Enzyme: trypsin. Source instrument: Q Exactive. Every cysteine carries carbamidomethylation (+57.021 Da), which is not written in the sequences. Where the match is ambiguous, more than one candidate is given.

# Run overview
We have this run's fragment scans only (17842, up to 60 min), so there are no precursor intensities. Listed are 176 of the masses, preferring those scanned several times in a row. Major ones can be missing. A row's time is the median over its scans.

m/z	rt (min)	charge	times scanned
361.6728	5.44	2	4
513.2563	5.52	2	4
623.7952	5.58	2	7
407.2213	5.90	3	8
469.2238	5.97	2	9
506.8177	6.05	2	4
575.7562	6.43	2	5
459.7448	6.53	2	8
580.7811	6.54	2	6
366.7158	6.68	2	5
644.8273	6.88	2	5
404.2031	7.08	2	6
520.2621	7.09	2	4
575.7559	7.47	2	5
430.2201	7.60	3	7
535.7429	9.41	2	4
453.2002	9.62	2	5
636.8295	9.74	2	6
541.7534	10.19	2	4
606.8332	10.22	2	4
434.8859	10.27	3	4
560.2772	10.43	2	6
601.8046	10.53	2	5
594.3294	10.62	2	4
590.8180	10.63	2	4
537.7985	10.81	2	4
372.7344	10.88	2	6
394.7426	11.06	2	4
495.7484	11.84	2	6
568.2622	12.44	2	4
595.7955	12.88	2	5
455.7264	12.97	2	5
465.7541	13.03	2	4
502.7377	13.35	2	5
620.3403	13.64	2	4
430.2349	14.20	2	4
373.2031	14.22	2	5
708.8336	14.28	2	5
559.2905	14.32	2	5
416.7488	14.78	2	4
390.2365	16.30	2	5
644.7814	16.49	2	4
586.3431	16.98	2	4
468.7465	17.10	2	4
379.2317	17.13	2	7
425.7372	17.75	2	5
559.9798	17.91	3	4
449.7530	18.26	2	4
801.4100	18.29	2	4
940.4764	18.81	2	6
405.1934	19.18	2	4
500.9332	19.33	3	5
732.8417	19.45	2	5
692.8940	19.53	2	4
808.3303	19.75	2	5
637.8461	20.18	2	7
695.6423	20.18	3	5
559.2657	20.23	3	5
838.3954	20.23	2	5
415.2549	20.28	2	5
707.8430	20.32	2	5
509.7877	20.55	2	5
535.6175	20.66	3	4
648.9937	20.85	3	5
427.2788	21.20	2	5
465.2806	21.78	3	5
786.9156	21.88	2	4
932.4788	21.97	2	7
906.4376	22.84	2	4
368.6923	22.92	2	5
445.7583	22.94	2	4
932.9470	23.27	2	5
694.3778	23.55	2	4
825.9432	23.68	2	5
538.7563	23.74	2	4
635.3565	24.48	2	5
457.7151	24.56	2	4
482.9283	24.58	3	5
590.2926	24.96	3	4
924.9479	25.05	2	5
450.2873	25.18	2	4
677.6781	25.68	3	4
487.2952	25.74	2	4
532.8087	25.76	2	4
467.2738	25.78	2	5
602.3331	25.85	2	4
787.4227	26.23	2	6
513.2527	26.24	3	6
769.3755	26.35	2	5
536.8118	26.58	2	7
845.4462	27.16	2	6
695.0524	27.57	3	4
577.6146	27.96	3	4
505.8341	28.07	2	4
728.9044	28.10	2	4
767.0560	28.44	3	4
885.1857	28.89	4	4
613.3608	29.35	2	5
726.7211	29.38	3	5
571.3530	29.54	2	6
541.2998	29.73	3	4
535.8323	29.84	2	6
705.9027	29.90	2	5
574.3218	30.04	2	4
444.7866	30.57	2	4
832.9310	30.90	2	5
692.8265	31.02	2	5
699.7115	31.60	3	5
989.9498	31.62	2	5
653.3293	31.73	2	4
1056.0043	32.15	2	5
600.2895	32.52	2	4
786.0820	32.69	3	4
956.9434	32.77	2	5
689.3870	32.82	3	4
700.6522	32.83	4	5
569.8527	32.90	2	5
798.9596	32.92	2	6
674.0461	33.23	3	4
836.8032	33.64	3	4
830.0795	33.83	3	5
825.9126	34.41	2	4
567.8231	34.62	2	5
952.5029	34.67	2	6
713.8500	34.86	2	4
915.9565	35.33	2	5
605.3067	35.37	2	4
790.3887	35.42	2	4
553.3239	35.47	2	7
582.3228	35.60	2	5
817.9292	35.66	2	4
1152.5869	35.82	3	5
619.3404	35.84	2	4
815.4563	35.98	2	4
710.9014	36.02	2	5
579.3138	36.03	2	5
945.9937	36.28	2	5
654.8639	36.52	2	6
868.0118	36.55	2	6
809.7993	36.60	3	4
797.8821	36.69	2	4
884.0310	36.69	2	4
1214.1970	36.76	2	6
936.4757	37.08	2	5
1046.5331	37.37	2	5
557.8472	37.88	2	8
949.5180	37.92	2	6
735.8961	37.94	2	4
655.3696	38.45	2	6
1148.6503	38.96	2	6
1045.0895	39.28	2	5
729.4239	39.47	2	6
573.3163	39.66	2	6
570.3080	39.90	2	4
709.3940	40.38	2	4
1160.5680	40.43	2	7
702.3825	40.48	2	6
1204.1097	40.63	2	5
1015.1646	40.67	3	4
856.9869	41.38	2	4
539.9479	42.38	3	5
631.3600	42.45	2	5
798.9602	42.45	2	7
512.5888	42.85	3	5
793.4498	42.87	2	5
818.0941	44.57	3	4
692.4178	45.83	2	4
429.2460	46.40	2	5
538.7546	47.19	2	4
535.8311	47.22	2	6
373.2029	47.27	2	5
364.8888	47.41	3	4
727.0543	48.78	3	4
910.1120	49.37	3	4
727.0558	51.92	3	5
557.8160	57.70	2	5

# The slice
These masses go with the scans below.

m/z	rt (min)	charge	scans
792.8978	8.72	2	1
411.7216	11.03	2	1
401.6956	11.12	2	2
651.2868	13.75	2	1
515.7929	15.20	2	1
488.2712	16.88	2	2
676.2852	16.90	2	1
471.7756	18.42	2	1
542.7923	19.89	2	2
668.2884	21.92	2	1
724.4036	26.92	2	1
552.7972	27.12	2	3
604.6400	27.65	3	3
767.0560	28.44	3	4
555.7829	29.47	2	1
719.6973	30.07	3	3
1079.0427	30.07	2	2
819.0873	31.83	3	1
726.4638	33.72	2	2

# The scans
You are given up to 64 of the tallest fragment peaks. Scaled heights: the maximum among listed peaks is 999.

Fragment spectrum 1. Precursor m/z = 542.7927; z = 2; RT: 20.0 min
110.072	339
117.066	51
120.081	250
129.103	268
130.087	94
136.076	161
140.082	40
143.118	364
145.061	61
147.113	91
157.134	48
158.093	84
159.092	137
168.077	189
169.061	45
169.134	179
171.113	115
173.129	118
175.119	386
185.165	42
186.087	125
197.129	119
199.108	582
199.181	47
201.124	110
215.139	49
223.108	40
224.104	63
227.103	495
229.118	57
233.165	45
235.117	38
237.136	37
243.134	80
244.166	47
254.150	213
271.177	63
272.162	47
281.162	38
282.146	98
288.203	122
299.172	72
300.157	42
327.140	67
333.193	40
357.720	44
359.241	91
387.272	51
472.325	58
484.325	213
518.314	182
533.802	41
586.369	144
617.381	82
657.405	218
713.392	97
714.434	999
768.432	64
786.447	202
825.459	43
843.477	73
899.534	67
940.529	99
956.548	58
Assignments: [(714.43, "y6"), (175.12, "y1"), (518.31, "y4"), (288.20, "y2"), (940.53, "y8"), (158.09, "y1-NH3"), (617.38, "y5"), (843.48, "y7"), (224.10, "b3-H2O"), (271.18, "y2-NH3"), (145.06, "b2"), (387.27, "y3"), (117.07, "a2"), (357.72, "y6++"), (825.46, "y7-H2O")]
Proposed peptide: GSPEPVMVLR (99%)
Probable co-eluting peptide: QGIEANLALR, charge 2, m/z 542.81; its peaks: b2 186.09, b3 299.17, y3 359.24, y4 472.33, y5 586.37, y6 657.41, y7 786.45, y8 899.53, y9 956.55

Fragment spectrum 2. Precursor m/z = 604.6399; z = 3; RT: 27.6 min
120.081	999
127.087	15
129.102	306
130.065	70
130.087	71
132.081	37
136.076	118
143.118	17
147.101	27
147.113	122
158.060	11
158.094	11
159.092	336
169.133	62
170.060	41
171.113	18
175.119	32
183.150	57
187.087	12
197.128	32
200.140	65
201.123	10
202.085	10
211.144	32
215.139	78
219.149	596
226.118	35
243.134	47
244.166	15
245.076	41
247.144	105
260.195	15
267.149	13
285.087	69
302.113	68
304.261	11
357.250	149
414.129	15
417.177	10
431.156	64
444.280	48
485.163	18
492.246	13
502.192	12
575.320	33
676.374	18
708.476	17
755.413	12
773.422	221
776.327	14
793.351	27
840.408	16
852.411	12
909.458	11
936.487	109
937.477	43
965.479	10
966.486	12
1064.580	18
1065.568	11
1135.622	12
Assignments: [(120.08, "imm. F"), (219.15, "a2"), (159.09, "imm. W"), (129.10, "y1-H2O"), (773.42, "y7"), (357.25, "y3"), (147.11, "y1"), (136.08, "imm. Y"), (936.49, "y8"), (247.14, "b2"), (130.09, "y1-NH3"), (302.11, "int(WD)"), (200.14, "int(AK)"), (431.16, "int(WDE)"), (183.15, "int(PL-CO)"), (444.28, "y4"), (245.08, "int(DE)"), (575.32, "y5"), (211.14, "int(PL)"), (676.37, "y6"), (1064.58, "y9"), (260.20, "y2"), (492.25, "int(EAKY)"), (755.41, "y7-H2O"), (502.19, "int(WDEA)"), (1135.62, "y10"), (417.18, "int(PTMS)")]
Proposed peptide: FVWDEAKYPTMSPLK (99%)

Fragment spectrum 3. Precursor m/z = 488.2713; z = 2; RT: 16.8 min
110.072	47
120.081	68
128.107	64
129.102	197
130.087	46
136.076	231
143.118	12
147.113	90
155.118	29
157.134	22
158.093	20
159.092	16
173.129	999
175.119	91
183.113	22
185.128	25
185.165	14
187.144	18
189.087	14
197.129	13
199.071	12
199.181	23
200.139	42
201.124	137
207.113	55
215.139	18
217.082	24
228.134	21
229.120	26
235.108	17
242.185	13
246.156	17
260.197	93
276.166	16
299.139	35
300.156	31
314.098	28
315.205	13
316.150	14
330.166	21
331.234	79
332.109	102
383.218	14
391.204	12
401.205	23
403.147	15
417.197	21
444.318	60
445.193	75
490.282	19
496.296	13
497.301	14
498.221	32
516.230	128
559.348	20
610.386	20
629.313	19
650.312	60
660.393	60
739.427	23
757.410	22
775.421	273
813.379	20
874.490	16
Assignments: [(173.13, "a2"), (775.42, "y7"), (129.10, "y1-H2O"), (201.12, "b2"), (332.11, "int(DTD)"), (260.20, "y2"), (147.11, "y1"), (331.23, "y3"), (445.19, "int(DTDL)"), (444.32, "y4"), (660.39, "y6"), (130.09, "y1-NH3"), (300.16, "int(DLA)"), (314.10, "int(DTD-H2O)"), (229.12, "int(DL)"), (185.13, "int(LA)"), (217.08, "int(DT)"), (401.21, "int(TDLA)"), (757.41, "y7-H2O"), (183.11, "b2-H2O"), (157.13, "int(LA-CO)"), (330.17, "int(TDL)"), (417.20, "b4"), (559.35, "y5"), (874.49, "y8"), (189.09, "int(DT-CO)"), (316.15, "b3"), (242.19, "y2-H2O"), (199.07, "int(DT-H2O)")]
Proposed peptide: TVDTDLALK (99%)

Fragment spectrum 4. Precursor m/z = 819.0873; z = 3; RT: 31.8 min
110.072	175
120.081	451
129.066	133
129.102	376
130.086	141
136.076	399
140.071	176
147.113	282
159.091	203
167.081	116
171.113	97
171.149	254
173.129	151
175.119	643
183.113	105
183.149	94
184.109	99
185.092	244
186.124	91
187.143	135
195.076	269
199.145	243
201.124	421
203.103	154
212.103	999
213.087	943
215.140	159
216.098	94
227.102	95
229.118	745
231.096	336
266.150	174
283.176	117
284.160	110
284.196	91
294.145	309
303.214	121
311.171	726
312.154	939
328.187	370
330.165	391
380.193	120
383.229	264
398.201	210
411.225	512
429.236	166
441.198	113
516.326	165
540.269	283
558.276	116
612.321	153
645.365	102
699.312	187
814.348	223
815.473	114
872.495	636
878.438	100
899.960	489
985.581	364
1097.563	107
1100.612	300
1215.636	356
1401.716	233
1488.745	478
Assignments: [(212.10, "int(PN)"), (213.09, "b2-H2O"), (312.15, "b3-H2O"), (229.12, "int(VE)"), (311.17, "int(VPN)"), (175.12, "y1"), (872.50, "y8"), (411.23, "b4-H2O"), (899.96, "y16++"), (1488.75, "y13"), (201.12, "int(TV)"), (330.17, "b3"), (328.19, "int(VVE)"), (985.58, "y9"), (1215.64, "y11"), (231.10, "b2"), (1100.61, "y10"), (540.27, "b5-H2O"), (171.15, "int(VV-CO)"), (199.15, "int(VV)"), (1401.72, "y12"), (398.20, "int(PNVS)"), (159.09, "imm. W"), (699.31, "int(PNVSWN(deam))"), (429.24, "b4"), (516.33, "y4"), (203.10, "a2"), (173.13, "int(TV-CO)"), (303.21, "y2"), (558.28, "b5"), (815.47, "y7"), (183.11, "int(TV-H2O)"), (645.37, "y5"), (184.11, "int(PN-CO)"), (171.11, "int(IG)")]
Proposed peptide: ETVVEVPNVSWN(deam)DIGGLENVKR (99%)

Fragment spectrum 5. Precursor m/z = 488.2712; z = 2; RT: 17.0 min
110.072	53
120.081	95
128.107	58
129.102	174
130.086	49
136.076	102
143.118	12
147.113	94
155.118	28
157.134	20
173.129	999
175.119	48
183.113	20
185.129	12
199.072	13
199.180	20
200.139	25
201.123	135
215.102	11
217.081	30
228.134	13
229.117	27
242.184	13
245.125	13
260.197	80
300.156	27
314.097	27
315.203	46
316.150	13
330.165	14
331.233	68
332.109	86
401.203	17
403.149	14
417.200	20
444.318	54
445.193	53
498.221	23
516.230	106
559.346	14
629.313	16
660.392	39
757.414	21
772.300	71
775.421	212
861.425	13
The same precursor as scan 3 and at about the same time. Recurring here: scan 3's b4, y1, y2, y3, y4, y5, y6 and y7.
Assignments: [(173.13, "a2"), (775.42, "y7"), (129.10, "y1-H2O"), (201.12, "b2"), (147.11, "y1"), (332.11, "int(DTD)"), (260.20, "y2"), (331.23, "y3"), (444.32, "y4"), (445.19, "int(DTDL)"), (130.09, "y1-NH3"), (660.39, "y6"), (217.08, "int(DT)"), (314.10, "int(DTD-H2O)"), (229.12, "int(DL)"), (300.16, "int(DLA)"), (757.41, "y7-H2O"), (183.11, "b2-H2O"), (417.20, "b4"), (157.13, "int(LA-CO)"), (401.20, "int(TDLA)"), (330.17, "int(TDL)"), (559.35, "y5"), (199.07, "int(DT-H2O)"), (316.15, "b3"), (242.18, "y2-H2O"), (185.13, "int(LA)"), (215.10, "int(VD)")]
Proposed peptide: TVDTDLALK (99%)

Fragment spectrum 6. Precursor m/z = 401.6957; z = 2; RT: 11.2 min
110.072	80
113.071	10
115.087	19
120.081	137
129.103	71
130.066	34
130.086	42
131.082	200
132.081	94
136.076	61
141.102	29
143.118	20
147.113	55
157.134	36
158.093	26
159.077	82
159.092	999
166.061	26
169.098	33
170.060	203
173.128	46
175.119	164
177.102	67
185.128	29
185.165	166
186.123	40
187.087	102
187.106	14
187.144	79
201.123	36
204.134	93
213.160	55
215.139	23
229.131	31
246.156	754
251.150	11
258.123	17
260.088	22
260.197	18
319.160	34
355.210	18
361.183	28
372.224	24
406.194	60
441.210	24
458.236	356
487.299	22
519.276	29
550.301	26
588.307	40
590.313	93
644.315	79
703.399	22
Assignments: [(159.09, "imm. W"), (246.16, "y2"), (458.24, "y4"), (131.08, "a2"), (175.12, "y1"), (159.08, "b2"), (644.32, "y5"), (229.13, "y2-NH3"), (361.18, "y3"), (158.09, "y1-NH3"), (441.21, "y4-NH3"), (258.12, "int(AW)")]
Proposed peptide: SAWPDAR (85%)

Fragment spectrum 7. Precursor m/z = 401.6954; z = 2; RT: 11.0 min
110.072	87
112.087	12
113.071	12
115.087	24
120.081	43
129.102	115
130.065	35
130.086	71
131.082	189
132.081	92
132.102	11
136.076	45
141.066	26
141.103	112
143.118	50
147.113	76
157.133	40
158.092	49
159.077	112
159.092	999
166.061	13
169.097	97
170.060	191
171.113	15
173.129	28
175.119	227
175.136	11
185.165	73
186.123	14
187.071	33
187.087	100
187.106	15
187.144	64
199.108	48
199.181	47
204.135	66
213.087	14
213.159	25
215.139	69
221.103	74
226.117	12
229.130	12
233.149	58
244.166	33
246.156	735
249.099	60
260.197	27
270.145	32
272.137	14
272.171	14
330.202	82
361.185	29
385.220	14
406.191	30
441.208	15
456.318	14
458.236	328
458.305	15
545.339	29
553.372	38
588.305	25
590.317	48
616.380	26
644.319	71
The same precursor as scan 6 and at about the same time. Recurring here: that scan's b2, y1, y2, y3, y4 and y5.
Assignments: [(159.09, "imm. W"), (246.16, "y2"), (458.24, "y4"), (175.12, "y1"), (131.08, "a2"), (159.08, "b2"), (644.32, "y5"), (158.09, "y1-NH3"), (187.07, "int(DA)"), (361.19, "y3"), (141.07, "b2-H2O"), (441.21, "y4-NH3"), (213.09, "int(PD)"), (229.13, "y2-NH3"), (112.09, "imm. R-NH3")]
Proposed peptide: SAWPDAR (85%)

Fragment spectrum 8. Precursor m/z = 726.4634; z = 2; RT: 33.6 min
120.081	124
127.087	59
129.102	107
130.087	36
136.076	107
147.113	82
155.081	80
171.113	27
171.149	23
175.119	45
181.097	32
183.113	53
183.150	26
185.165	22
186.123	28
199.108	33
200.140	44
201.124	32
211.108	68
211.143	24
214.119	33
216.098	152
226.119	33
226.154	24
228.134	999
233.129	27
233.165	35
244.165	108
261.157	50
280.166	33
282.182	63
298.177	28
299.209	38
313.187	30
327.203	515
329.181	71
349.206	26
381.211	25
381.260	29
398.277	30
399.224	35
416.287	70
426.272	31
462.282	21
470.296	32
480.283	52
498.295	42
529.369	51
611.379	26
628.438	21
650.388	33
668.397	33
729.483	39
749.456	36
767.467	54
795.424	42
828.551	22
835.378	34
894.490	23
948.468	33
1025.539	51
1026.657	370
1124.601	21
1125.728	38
Assignments: [(228.13, "b2"), (327.20, "b3"), (1026.66, "y10"), (129.10, "y1-H2O"), (147.11, "y1"), (416.29, "y4"), (211.11, "b2-NH3"), (183.11, "int(TV-H2O)"), (529.37, "y5"), (200.14, "a2"), (498.30, "int(PTVTV)"), (729.48, "y7"), (1125.73, "y11"), (299.21, "a3"), (130.09, "y1-NH3"), (399.22, "int(PTVT)"), (199.11, "int(PT)"), (214.12, "int(NV)"), (280.17, "int(VPT-H2O)"), (181.10, "int(PT-H2O)"), (201.12, "int(TV)"), (426.27, "b4"), (398.28, "y4-H2O"), (313.19, "int(NVV)"), (298.18, "int(VPT)"), (186.12, "int(NV-CO)"), (171.11, "int(LG)"), (611.38, "int(PTVTVL)"), (828.55, "y8"), (628.44, "y6")]
Proposed peptide: LNVVPTVTVLGVIK (99%)
Probable co-eluting peptide: TNLVMVFGEITTK, charge 2, m/z 726.89; its peaks: b2 216.10, b3 329.18, y3 349.21, y7 795.42, y8 894.49, y9 1025.54, y10 1124.60

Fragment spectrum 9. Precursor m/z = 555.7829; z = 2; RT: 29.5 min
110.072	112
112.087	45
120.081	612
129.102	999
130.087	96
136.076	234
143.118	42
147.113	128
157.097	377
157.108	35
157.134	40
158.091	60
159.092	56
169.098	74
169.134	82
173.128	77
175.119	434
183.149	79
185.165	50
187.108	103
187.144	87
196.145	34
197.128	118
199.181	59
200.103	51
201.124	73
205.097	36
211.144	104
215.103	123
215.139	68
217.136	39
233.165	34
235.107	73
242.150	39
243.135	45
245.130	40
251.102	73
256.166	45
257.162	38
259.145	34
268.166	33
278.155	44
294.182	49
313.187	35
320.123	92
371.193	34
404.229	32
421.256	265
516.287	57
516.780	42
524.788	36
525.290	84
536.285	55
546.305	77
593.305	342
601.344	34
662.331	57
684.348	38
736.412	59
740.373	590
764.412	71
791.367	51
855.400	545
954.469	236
Assignments: [(129.10, "a2"), (120.08, "imm. F"), (740.37, "y6"), (855.40, "y7"), (175.12, "y1"), (157.10, "b2"), (593.31, "y5"), (421.26, "y3"), (954.47, "y8"), (215.10, "int(VD)"), (187.11, "int(VD-CO)"), (320.12, "int(DFG)"), (158.09, "y1-NH3"), (536.29, "y4"), (256.17, "b3"), (112.09, "imm. R-NH3"), (257.16, "y2-NH3"), (205.10, "int(FG)"), (157.11, "y1-H2O"), (371.19, "b4"), (404.23, "y3-NH3")]
Proposed peptide: GVVDFGDFVR (99%)

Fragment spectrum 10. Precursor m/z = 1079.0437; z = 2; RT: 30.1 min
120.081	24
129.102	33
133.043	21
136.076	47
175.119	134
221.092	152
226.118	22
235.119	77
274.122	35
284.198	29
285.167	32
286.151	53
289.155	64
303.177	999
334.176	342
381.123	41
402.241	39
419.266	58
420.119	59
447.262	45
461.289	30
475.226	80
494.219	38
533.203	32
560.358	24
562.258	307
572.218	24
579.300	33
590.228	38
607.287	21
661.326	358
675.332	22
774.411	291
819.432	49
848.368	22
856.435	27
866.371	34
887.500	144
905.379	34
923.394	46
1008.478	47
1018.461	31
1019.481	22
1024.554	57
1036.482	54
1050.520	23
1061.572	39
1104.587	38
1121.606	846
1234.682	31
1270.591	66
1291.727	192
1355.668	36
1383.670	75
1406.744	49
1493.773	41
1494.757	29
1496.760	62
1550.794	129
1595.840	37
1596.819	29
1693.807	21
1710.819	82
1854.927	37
Assignments: [(303.18, "y2"), (1121.61, "y10"), (661.33, "y6"), (334.18, "b3"), (562.26, "y5"), (774.41, "y7"), (221.09, "b2"), (887.50, "y8"), (175.12, "y1"), (1550.79, "y15"), (1710.82, "y16"), (475.23, "y4"), (235.12, "int(PH)"), (1383.67, "b13"), (1270.59, "b12"), (1496.76, "b14"), (420.12, "int(CGSD)"), (419.27, "a4"), (1024.55, "y9"), (1036.48, "b10"), (286.15, "y2-NH3"), (1406.74, "y13"), (1008.48, "a10"), (136.08, "imm. Y"), (923.39, "b9"), (447.26, "b4"), (1493.77, "y14"), (1104.59, "y10-NH3"), (1595.84, "b15"), (274.12, "int(LC)"), (905.38, "b9-H2O"), (866.37, "b8"), (579.30, "a5"), (285.17, "y2-H2O"), (1018.46, "b10-H2O"), (1234.68, "y11"), (461.29, "int(LPHL)"), (284.20, "int(GLL)"), (560.36, "int(PHLIV)"), (848.37, "b8-H2O"), (607.29, "b5"), (133.04, "imm. C(cam)"), (1693.81, "y16-NH3")]
Proposed peptide: YGLLCGSDGLPHLIVSGDQR (99%)

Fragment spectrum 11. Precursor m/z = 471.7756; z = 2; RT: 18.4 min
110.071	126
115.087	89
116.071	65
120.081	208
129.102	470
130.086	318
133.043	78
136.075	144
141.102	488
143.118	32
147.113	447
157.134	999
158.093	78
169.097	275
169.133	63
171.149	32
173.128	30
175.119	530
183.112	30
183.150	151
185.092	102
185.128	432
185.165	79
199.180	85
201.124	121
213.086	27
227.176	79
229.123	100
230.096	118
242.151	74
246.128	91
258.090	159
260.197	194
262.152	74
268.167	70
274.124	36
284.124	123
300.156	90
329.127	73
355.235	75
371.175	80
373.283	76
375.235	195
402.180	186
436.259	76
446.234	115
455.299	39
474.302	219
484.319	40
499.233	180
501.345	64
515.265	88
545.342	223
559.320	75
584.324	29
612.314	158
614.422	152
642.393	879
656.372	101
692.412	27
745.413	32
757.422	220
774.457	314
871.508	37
Assignments: [(141.10, "a2"), (129.10, "y1-H2O"), (147.11, "y1"), (130.09, "y1-NH3"), (774.46, "y6"), (169.10, "b2"), (757.42, "y6-NH3"), (260.20, "y2"), (402.18, "int(CIQ)"), (499.23, "int(PCIQ)"), (612.31, "int(PCIQI)"), (614.42, "y5"), (515.27, "int(CIQI)"), (371.18, "int(PCI)"), (133.04, "imm. C(cam)"), (436.26, "y7++"), (373.28, "y3"), (355.24, "int(IQI)"), (329.13, "b3"), (501.35, "y4"), (484.32, "y4-NH3"), (871.51, "y7")]
Proposed peptide: APCIQIIK (99%)
Probable co-eluting peptide: ALDPAVLSR, charge 2, m/z 471.27; its peaks: y1 175.12, b2 185.13, y2 262.15, b3 300.16, y3 375.24, y4 474.30, y5 545.34, y6 642.39

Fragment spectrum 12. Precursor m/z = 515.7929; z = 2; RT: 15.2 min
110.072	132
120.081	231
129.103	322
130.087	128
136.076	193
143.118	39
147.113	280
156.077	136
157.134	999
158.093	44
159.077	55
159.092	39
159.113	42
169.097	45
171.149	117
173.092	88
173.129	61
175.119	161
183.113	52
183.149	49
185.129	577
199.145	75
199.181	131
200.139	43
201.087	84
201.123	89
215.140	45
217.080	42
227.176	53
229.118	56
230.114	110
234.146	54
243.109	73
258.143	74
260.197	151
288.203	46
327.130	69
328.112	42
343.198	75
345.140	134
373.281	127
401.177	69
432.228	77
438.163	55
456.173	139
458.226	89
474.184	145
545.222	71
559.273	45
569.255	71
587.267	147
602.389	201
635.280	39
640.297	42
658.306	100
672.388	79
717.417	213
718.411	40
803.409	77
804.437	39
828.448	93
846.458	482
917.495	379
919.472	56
Assignments: [(157.13, "a2"), (185.13, "b2"), (846.46, "y7"), (917.50, "y8"), (129.10, "y1-H2O"), (147.11, "y1"), (717.42, "y6"), (602.39, "y5"), (260.20, "y2"), (474.18, "int(EDTQ)"), (345.14, "int(DTQ)"), (199.18, "int(II-CO)"), (130.09, "y1-NH3"), (373.28, "y3"), (230.11, "int(TQ)"), (658.31, "b6"), (828.45, "y7-H2O"), (458.23, "int(DTQI)"), (173.09, "int(AE-CO)"), (201.09, "int(AE)"), (343.20, "int(TQI)"), (327.13, "int(DTQ-H2O)"), (227.18, "int(II)"), (217.08, "int(DT)"), (640.30, "b6-H2O")]
Proposed peptide: LAEDTQIIK (99%)

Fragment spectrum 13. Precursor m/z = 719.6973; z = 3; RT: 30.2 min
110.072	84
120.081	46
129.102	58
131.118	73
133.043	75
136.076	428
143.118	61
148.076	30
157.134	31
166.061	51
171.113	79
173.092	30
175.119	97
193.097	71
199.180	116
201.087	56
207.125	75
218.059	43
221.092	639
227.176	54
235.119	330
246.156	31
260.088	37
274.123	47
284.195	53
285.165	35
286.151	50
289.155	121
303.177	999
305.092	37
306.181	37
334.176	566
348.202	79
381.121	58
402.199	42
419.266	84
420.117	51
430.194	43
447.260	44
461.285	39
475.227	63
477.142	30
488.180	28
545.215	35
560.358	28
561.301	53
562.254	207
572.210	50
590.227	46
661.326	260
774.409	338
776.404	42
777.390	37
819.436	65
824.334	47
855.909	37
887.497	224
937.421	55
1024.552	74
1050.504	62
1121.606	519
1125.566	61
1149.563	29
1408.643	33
The same neutral mass as scan 10, at another charge and at about the same time. Recurring here: that scan's y2, y4, y5, y6, y7, y8, y9 and y10.
Assignments: [(303.18, "y2"), (221.09, "b2"), (334.18, "b3"), (1121.61, "y10"), (136.08, "imm. Y"), (774.41, "y7"), (235.12, "int(PH)"), (661.33, "y6"), (887.50, "y8"), (562.25, "y5"), (199.18, "int(LL-CO)"), (175.12, "y1"), (110.07, "imm. H"), (419.27, "a4"), (171.11, "int(GL)"), (348.20, "int(LPH)"), (133.04, "imm. C(cam)"), (207.13, "int(PH-CO)"), (1024.55, "y9"), (193.10, "a2"), (475.23, "y4"), (143.12, "int(GL-CO)"), (227.18, "int(LL)"), (561.30, "y10++"), (284.20, "int(GLL)"), (420.12, "int(CGSD)"), (286.15, "y2-NH3"), (274.12, "int(LC)"), (447.26, "b4"), (218.06, "int(CG)"), (461.29, "int(LPHL)"), (305.09, "int(CGS)"), (855.91, "y16++"), (260.09, "int(GSD)"), (306.18, "a3"), (285.17, "y2-H2O"), (560.36, "int(PHLIV)")]
Proposed peptide: YGLLCGSDGLPHLIVSGDQR (99%)

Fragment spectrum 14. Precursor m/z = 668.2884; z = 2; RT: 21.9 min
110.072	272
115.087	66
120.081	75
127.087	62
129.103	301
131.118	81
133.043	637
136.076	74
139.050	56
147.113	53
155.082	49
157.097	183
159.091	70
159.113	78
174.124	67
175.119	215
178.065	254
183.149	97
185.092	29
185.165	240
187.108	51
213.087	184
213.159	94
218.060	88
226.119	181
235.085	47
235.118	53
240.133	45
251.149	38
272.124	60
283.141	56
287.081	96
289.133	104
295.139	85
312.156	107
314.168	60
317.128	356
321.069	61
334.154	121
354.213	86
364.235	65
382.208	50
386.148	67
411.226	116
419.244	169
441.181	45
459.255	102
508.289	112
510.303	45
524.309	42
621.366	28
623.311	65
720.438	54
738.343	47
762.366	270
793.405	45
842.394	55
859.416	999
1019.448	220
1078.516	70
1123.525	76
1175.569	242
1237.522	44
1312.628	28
Assignments: [(859.42, "y7"), (133.04, "imm. C(cam)"), (317.13, "b3"), (129.10, "a2"), (762.37, "y6"), (1019.45, "y8"), (175.12, "y1"), (157.10, "b2"), (419.24, "y3"), (289.13, "a3"), (842.39, "y7-NH3"), (441.18, "int(PPMD)")]
Proposed peptide: VGCCPPMDLMR (99%)

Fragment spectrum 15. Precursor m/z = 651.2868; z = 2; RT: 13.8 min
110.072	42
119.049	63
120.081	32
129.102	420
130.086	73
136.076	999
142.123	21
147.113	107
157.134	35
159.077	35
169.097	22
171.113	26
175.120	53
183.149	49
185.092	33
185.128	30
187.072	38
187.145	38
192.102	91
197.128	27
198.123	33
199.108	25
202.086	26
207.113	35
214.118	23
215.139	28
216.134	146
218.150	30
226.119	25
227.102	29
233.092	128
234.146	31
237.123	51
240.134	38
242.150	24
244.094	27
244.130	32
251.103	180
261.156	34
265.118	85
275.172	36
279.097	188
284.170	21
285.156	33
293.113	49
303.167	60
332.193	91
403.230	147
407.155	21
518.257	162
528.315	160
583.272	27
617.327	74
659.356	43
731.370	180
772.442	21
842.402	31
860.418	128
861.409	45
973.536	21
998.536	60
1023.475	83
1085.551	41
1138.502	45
Assignments: [(136.08, "imm. Y"), (129.10, "y1-H2O"), (279.10, "b2"), (251.10, "a2"), (731.37, "y8"), (518.26, "y6"), (403.23, "y5"), (860.42, "y9"), (147.11, "y1"), (332.19, "y4"), (265.12, "int(YE-CO)"), (1023.48, "y10"), (617.33, "y7"), (130.09, "y1-NH3"), (293.11, "int(YE)"), (1138.50, "y11"), (187.07, "int(DA)"), (275.17, "y3"), (159.08, "int(DA-CO)"), (842.40, "y9-H2O"), (218.15, "y2"), (244.09, "int(EN)"), (214.12, "int(NV)"), (407.16, "int(YEN)")]
Proposed peptide: YDYENVDAGGAK (99%)

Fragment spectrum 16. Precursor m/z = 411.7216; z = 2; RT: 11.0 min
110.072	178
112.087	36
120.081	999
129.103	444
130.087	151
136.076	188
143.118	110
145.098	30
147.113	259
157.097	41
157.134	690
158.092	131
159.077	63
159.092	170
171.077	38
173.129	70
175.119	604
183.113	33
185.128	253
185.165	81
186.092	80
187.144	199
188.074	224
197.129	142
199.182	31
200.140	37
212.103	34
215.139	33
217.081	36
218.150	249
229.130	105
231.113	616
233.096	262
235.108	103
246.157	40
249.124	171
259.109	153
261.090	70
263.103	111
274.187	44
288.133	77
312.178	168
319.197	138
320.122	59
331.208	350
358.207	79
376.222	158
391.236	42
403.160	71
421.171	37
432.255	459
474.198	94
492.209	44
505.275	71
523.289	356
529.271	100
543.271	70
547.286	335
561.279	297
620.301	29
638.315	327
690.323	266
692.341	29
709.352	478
Assignments: [(120.08, "imm. F"), (157.13, "a2"), (709.35, "y7"), (129.10, "y1-H2O"), (523.29, "y5"), (638.32, "y6"), (147.11, "y1"), (185.13, "b2"), (218.15, "y2"), (376.22, "y4"), (130.09, "y1-NH3"), (319.20, "y3"), (358.21, "y4-H2O"), (505.28, "y5-H2O"), (320.12, "int(DFG)"), (421.17, "int(DFGT)"), (200.14, "y2-H2O"), (620.30, "y6-H2O")]
Proposed peptide: IADFGTAK (99%)

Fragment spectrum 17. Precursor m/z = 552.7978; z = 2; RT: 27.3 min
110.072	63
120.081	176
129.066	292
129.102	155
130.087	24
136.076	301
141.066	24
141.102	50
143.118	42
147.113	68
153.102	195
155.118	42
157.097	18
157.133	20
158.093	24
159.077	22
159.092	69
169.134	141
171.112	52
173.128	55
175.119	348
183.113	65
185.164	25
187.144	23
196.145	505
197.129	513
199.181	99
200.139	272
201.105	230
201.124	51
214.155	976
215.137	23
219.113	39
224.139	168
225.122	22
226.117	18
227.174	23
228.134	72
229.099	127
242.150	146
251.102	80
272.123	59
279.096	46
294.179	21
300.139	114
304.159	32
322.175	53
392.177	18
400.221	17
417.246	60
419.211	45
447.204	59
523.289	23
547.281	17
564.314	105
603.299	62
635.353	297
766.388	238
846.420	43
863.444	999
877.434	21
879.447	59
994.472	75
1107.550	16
Assignments: [(863.44, "y7"), (214.16, "a2"), (175.12, "y1"), (635.35, "y5"), (766.39, "y6"), (201.11, "int(PM-CO)"), (120.08, "imm. F"), (224.14, "b2-H2O"), (242.15, "b2"), (229.10, "int(PM)"), (300.14, "int(PMA)"), (564.31, "y4"), (417.25, "y3"), (447.20, "int(PMAF)"), (322.18, "b3-NH3"), (846.42, "y7-NH3"), (219.11, "int(AF)"), (304.16, "y2"), (158.09, "y1-NH3"), (225.12, "b2-NH3"), (400.22, "y3-NH3")]
Proposed peptide: QIPMAFLER (99%)

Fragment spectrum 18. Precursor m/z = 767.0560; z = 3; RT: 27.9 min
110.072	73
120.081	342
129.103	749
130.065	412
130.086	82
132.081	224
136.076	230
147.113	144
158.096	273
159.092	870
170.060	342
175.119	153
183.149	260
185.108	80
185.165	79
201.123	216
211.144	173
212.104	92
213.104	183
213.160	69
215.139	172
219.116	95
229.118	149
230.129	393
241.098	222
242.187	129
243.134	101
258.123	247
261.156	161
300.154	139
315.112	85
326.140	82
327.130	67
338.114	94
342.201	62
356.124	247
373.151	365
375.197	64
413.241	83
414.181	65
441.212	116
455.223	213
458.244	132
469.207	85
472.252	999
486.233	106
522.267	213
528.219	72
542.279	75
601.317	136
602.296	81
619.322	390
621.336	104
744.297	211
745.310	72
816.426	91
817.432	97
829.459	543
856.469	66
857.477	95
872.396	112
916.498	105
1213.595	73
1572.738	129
Assignments: [(472.25, "y4"), (159.09, "imm. W"), (129.10, "y1-H2O"), (829.46, "y7"), (230.13, "a2"), (619.32, "y5"), (373.15, "b3"), (120.08, "imm. F"), (183.15, "int(PI-CO)"), (258.12, "b2"), (201.12, "int(DI-CO)"), (455.22, "y4-NH3"), (211.14, "int(PI)"), (261.16, "y2"), (229.12, "int(DI)"), (147.11, "y1"), (300.15, "int(ADI)"), (242.19, "int(LK)"), (1572.74, "y14"), (486.23, "b4"), (212.10, "int(PN)"), (315.11, "int(PGC)"), (413.24, "int(ADIL)"), (130.09, "y1-NH3"), (602.30, "y5-NH3"), (414.18, "int(PGCV)"), (375.20, "y3"), (342.20, "int(DIL)")]
Proposed peptide: WADILKPGCVNTDPIFPNNK (99%)

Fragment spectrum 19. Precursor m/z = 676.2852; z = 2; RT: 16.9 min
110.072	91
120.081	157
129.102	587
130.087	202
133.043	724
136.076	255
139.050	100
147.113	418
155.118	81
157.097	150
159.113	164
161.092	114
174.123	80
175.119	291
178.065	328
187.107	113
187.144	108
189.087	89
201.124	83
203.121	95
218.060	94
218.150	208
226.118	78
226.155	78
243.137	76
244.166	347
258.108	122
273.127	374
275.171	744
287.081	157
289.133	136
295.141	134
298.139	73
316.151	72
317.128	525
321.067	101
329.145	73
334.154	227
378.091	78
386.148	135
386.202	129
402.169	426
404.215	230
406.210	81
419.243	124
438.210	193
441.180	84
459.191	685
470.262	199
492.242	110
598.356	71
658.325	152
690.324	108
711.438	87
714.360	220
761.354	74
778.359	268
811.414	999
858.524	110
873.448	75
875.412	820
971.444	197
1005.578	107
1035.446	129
Relative to scan 14, the neutral mass is about 15.99 Da heavier. Shared peaks include that scan's b2, b3, y1 and y3. Moved by the same mass: that scan's y6 to 778.36, y7 to 875.41, y8 to 1035.45.
Assignments: [(811.41, "y7-CH4SO"), (875.41, "y7"), (133.04, "imm. C(cam)"), (129.10, "a2"), (317.13, "b3"), (175.12, "y1"), (778.36, "y6"), (714.36, "y6-CH4SO"), (971.44, "y8-CH4SO"), (438.21, "y7++"), (157.10, "b2"), (289.13, "a3"), (1035.45, "y8"), (419.24, "y3"), (406.21, "y7-CH4SO++"), (378.09, "int(GCC)")]
Proposed peptide: VGCCPPM(ox)DLMR (98%)

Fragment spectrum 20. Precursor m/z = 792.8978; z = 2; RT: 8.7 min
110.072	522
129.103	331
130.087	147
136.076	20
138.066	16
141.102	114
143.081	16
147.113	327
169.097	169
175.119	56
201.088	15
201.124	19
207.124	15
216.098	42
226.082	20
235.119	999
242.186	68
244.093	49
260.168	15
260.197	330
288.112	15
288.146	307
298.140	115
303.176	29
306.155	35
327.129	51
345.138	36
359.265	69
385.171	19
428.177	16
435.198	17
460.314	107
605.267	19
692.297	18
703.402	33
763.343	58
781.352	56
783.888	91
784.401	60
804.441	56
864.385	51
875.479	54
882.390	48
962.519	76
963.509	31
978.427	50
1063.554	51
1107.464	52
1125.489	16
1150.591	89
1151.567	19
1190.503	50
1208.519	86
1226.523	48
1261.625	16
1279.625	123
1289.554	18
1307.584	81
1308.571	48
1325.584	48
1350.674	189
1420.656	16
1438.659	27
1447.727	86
Assignments: none made
Proposed peptide: no confident match

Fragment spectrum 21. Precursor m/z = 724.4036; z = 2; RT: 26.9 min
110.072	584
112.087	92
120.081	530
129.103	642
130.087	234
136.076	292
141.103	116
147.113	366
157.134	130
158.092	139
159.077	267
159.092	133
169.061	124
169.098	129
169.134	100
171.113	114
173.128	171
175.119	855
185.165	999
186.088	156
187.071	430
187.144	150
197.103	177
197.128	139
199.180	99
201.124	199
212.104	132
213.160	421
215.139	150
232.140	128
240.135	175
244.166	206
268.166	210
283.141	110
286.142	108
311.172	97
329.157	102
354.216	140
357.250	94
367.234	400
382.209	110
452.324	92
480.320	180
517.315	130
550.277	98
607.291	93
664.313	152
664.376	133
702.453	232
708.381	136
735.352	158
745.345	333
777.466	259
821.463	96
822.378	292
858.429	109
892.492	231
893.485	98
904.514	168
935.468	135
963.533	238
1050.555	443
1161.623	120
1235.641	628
Assignments: [(175.12, "y1"), (745.35, "b7"), (702.45, "y6"), (197.10, "b2-NH3"), (904.51, "y8"), (158.09, "y1-NH3"), (858.43, "b8"), (329.16, "b3"), (112.09, "imm. R-NH3")]
Proposed peptide: GRDTISDIITSIR isolated at M+1 (70%)

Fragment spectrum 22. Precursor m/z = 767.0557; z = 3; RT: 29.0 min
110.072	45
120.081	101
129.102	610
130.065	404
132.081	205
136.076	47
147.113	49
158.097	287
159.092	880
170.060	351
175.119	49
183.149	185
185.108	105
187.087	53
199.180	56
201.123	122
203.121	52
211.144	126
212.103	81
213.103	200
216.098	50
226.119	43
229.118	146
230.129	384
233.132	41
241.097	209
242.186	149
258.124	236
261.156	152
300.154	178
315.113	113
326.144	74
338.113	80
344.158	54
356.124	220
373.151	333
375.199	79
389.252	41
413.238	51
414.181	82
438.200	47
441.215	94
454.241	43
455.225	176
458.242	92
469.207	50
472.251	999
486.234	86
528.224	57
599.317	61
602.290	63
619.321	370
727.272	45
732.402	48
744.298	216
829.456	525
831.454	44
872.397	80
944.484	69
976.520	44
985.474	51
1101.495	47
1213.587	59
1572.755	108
The same precursor as scan 18. Shared peaks include that scan's b4, y1, y2, y3, y4, y5, y7 and y14.
Assignments: [(472.25, "y4"), (159.09, "imm. W"), (129.10, "y1-H2O"), (829.46, "y7"), (230.13, "a2"), (619.32, "y5"), (373.15, "b3"), (258.12, "b2"), (183.15, "int(PI-CO)"), (300.15, "int(ADI)"), (455.23, "y4-NH3"), (261.16, "y2"), (242.19, "int(LK)"), (229.12, "int(DI)"), (211.14, "int(PI)"), (201.12, "int(DI-CO)"), (315.11, "int(PGC)"), (1572.76, "y14"), (120.08, "imm. F"), (458.24, "a4"), (486.23, "b4"), (414.18, "int(PGCV)"), (212.10, "int(PN)"), (375.20, "y3"), (326.14, "int(PNN)"), (944.48, "y8"), (602.29, "y5-NH3"), (599.32, "b5"), (528.22, "int(PGCVN)"), (413.24, "int(ADIL)"), (216.10, "int(NT)"), (147.11, "y1"), (732.40, "y6"), (454.24, "y4-H2O")]
Proposed peptide: WADILKPGCVNTDPIFPNNK (99%)

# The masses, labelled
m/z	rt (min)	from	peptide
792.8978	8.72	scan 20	unknown
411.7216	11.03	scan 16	IADFGTAK
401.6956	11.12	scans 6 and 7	SAWPDAR
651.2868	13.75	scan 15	YDYENVDAGGAK
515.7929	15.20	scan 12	LAEDTQIIK
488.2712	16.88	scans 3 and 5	TVDTDLALK
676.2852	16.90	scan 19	VGCCPPM(ox)DLMR
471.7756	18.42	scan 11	APCIQIIK
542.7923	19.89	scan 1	GSPEPVMVLR
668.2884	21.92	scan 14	VGCCPPMDLMR
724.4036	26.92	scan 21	GRDTISDIITSIR isolated at M+1 (uncertain)
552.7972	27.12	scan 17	QIPMAFLER
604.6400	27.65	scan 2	FVWDEAKYPTMSPLK
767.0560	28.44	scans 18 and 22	WADILKPGCVNTDPIFPNNK
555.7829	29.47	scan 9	GVVDFGDFVR
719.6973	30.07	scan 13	YGLLCGSDGLPHLIVSGDQR
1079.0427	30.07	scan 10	YGLLCGSDGLPHLIVSGDQR
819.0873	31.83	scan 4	ETVVEVPNVSWN(deam)DIGGLENVKR
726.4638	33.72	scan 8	LNVVPTVTVLGVIK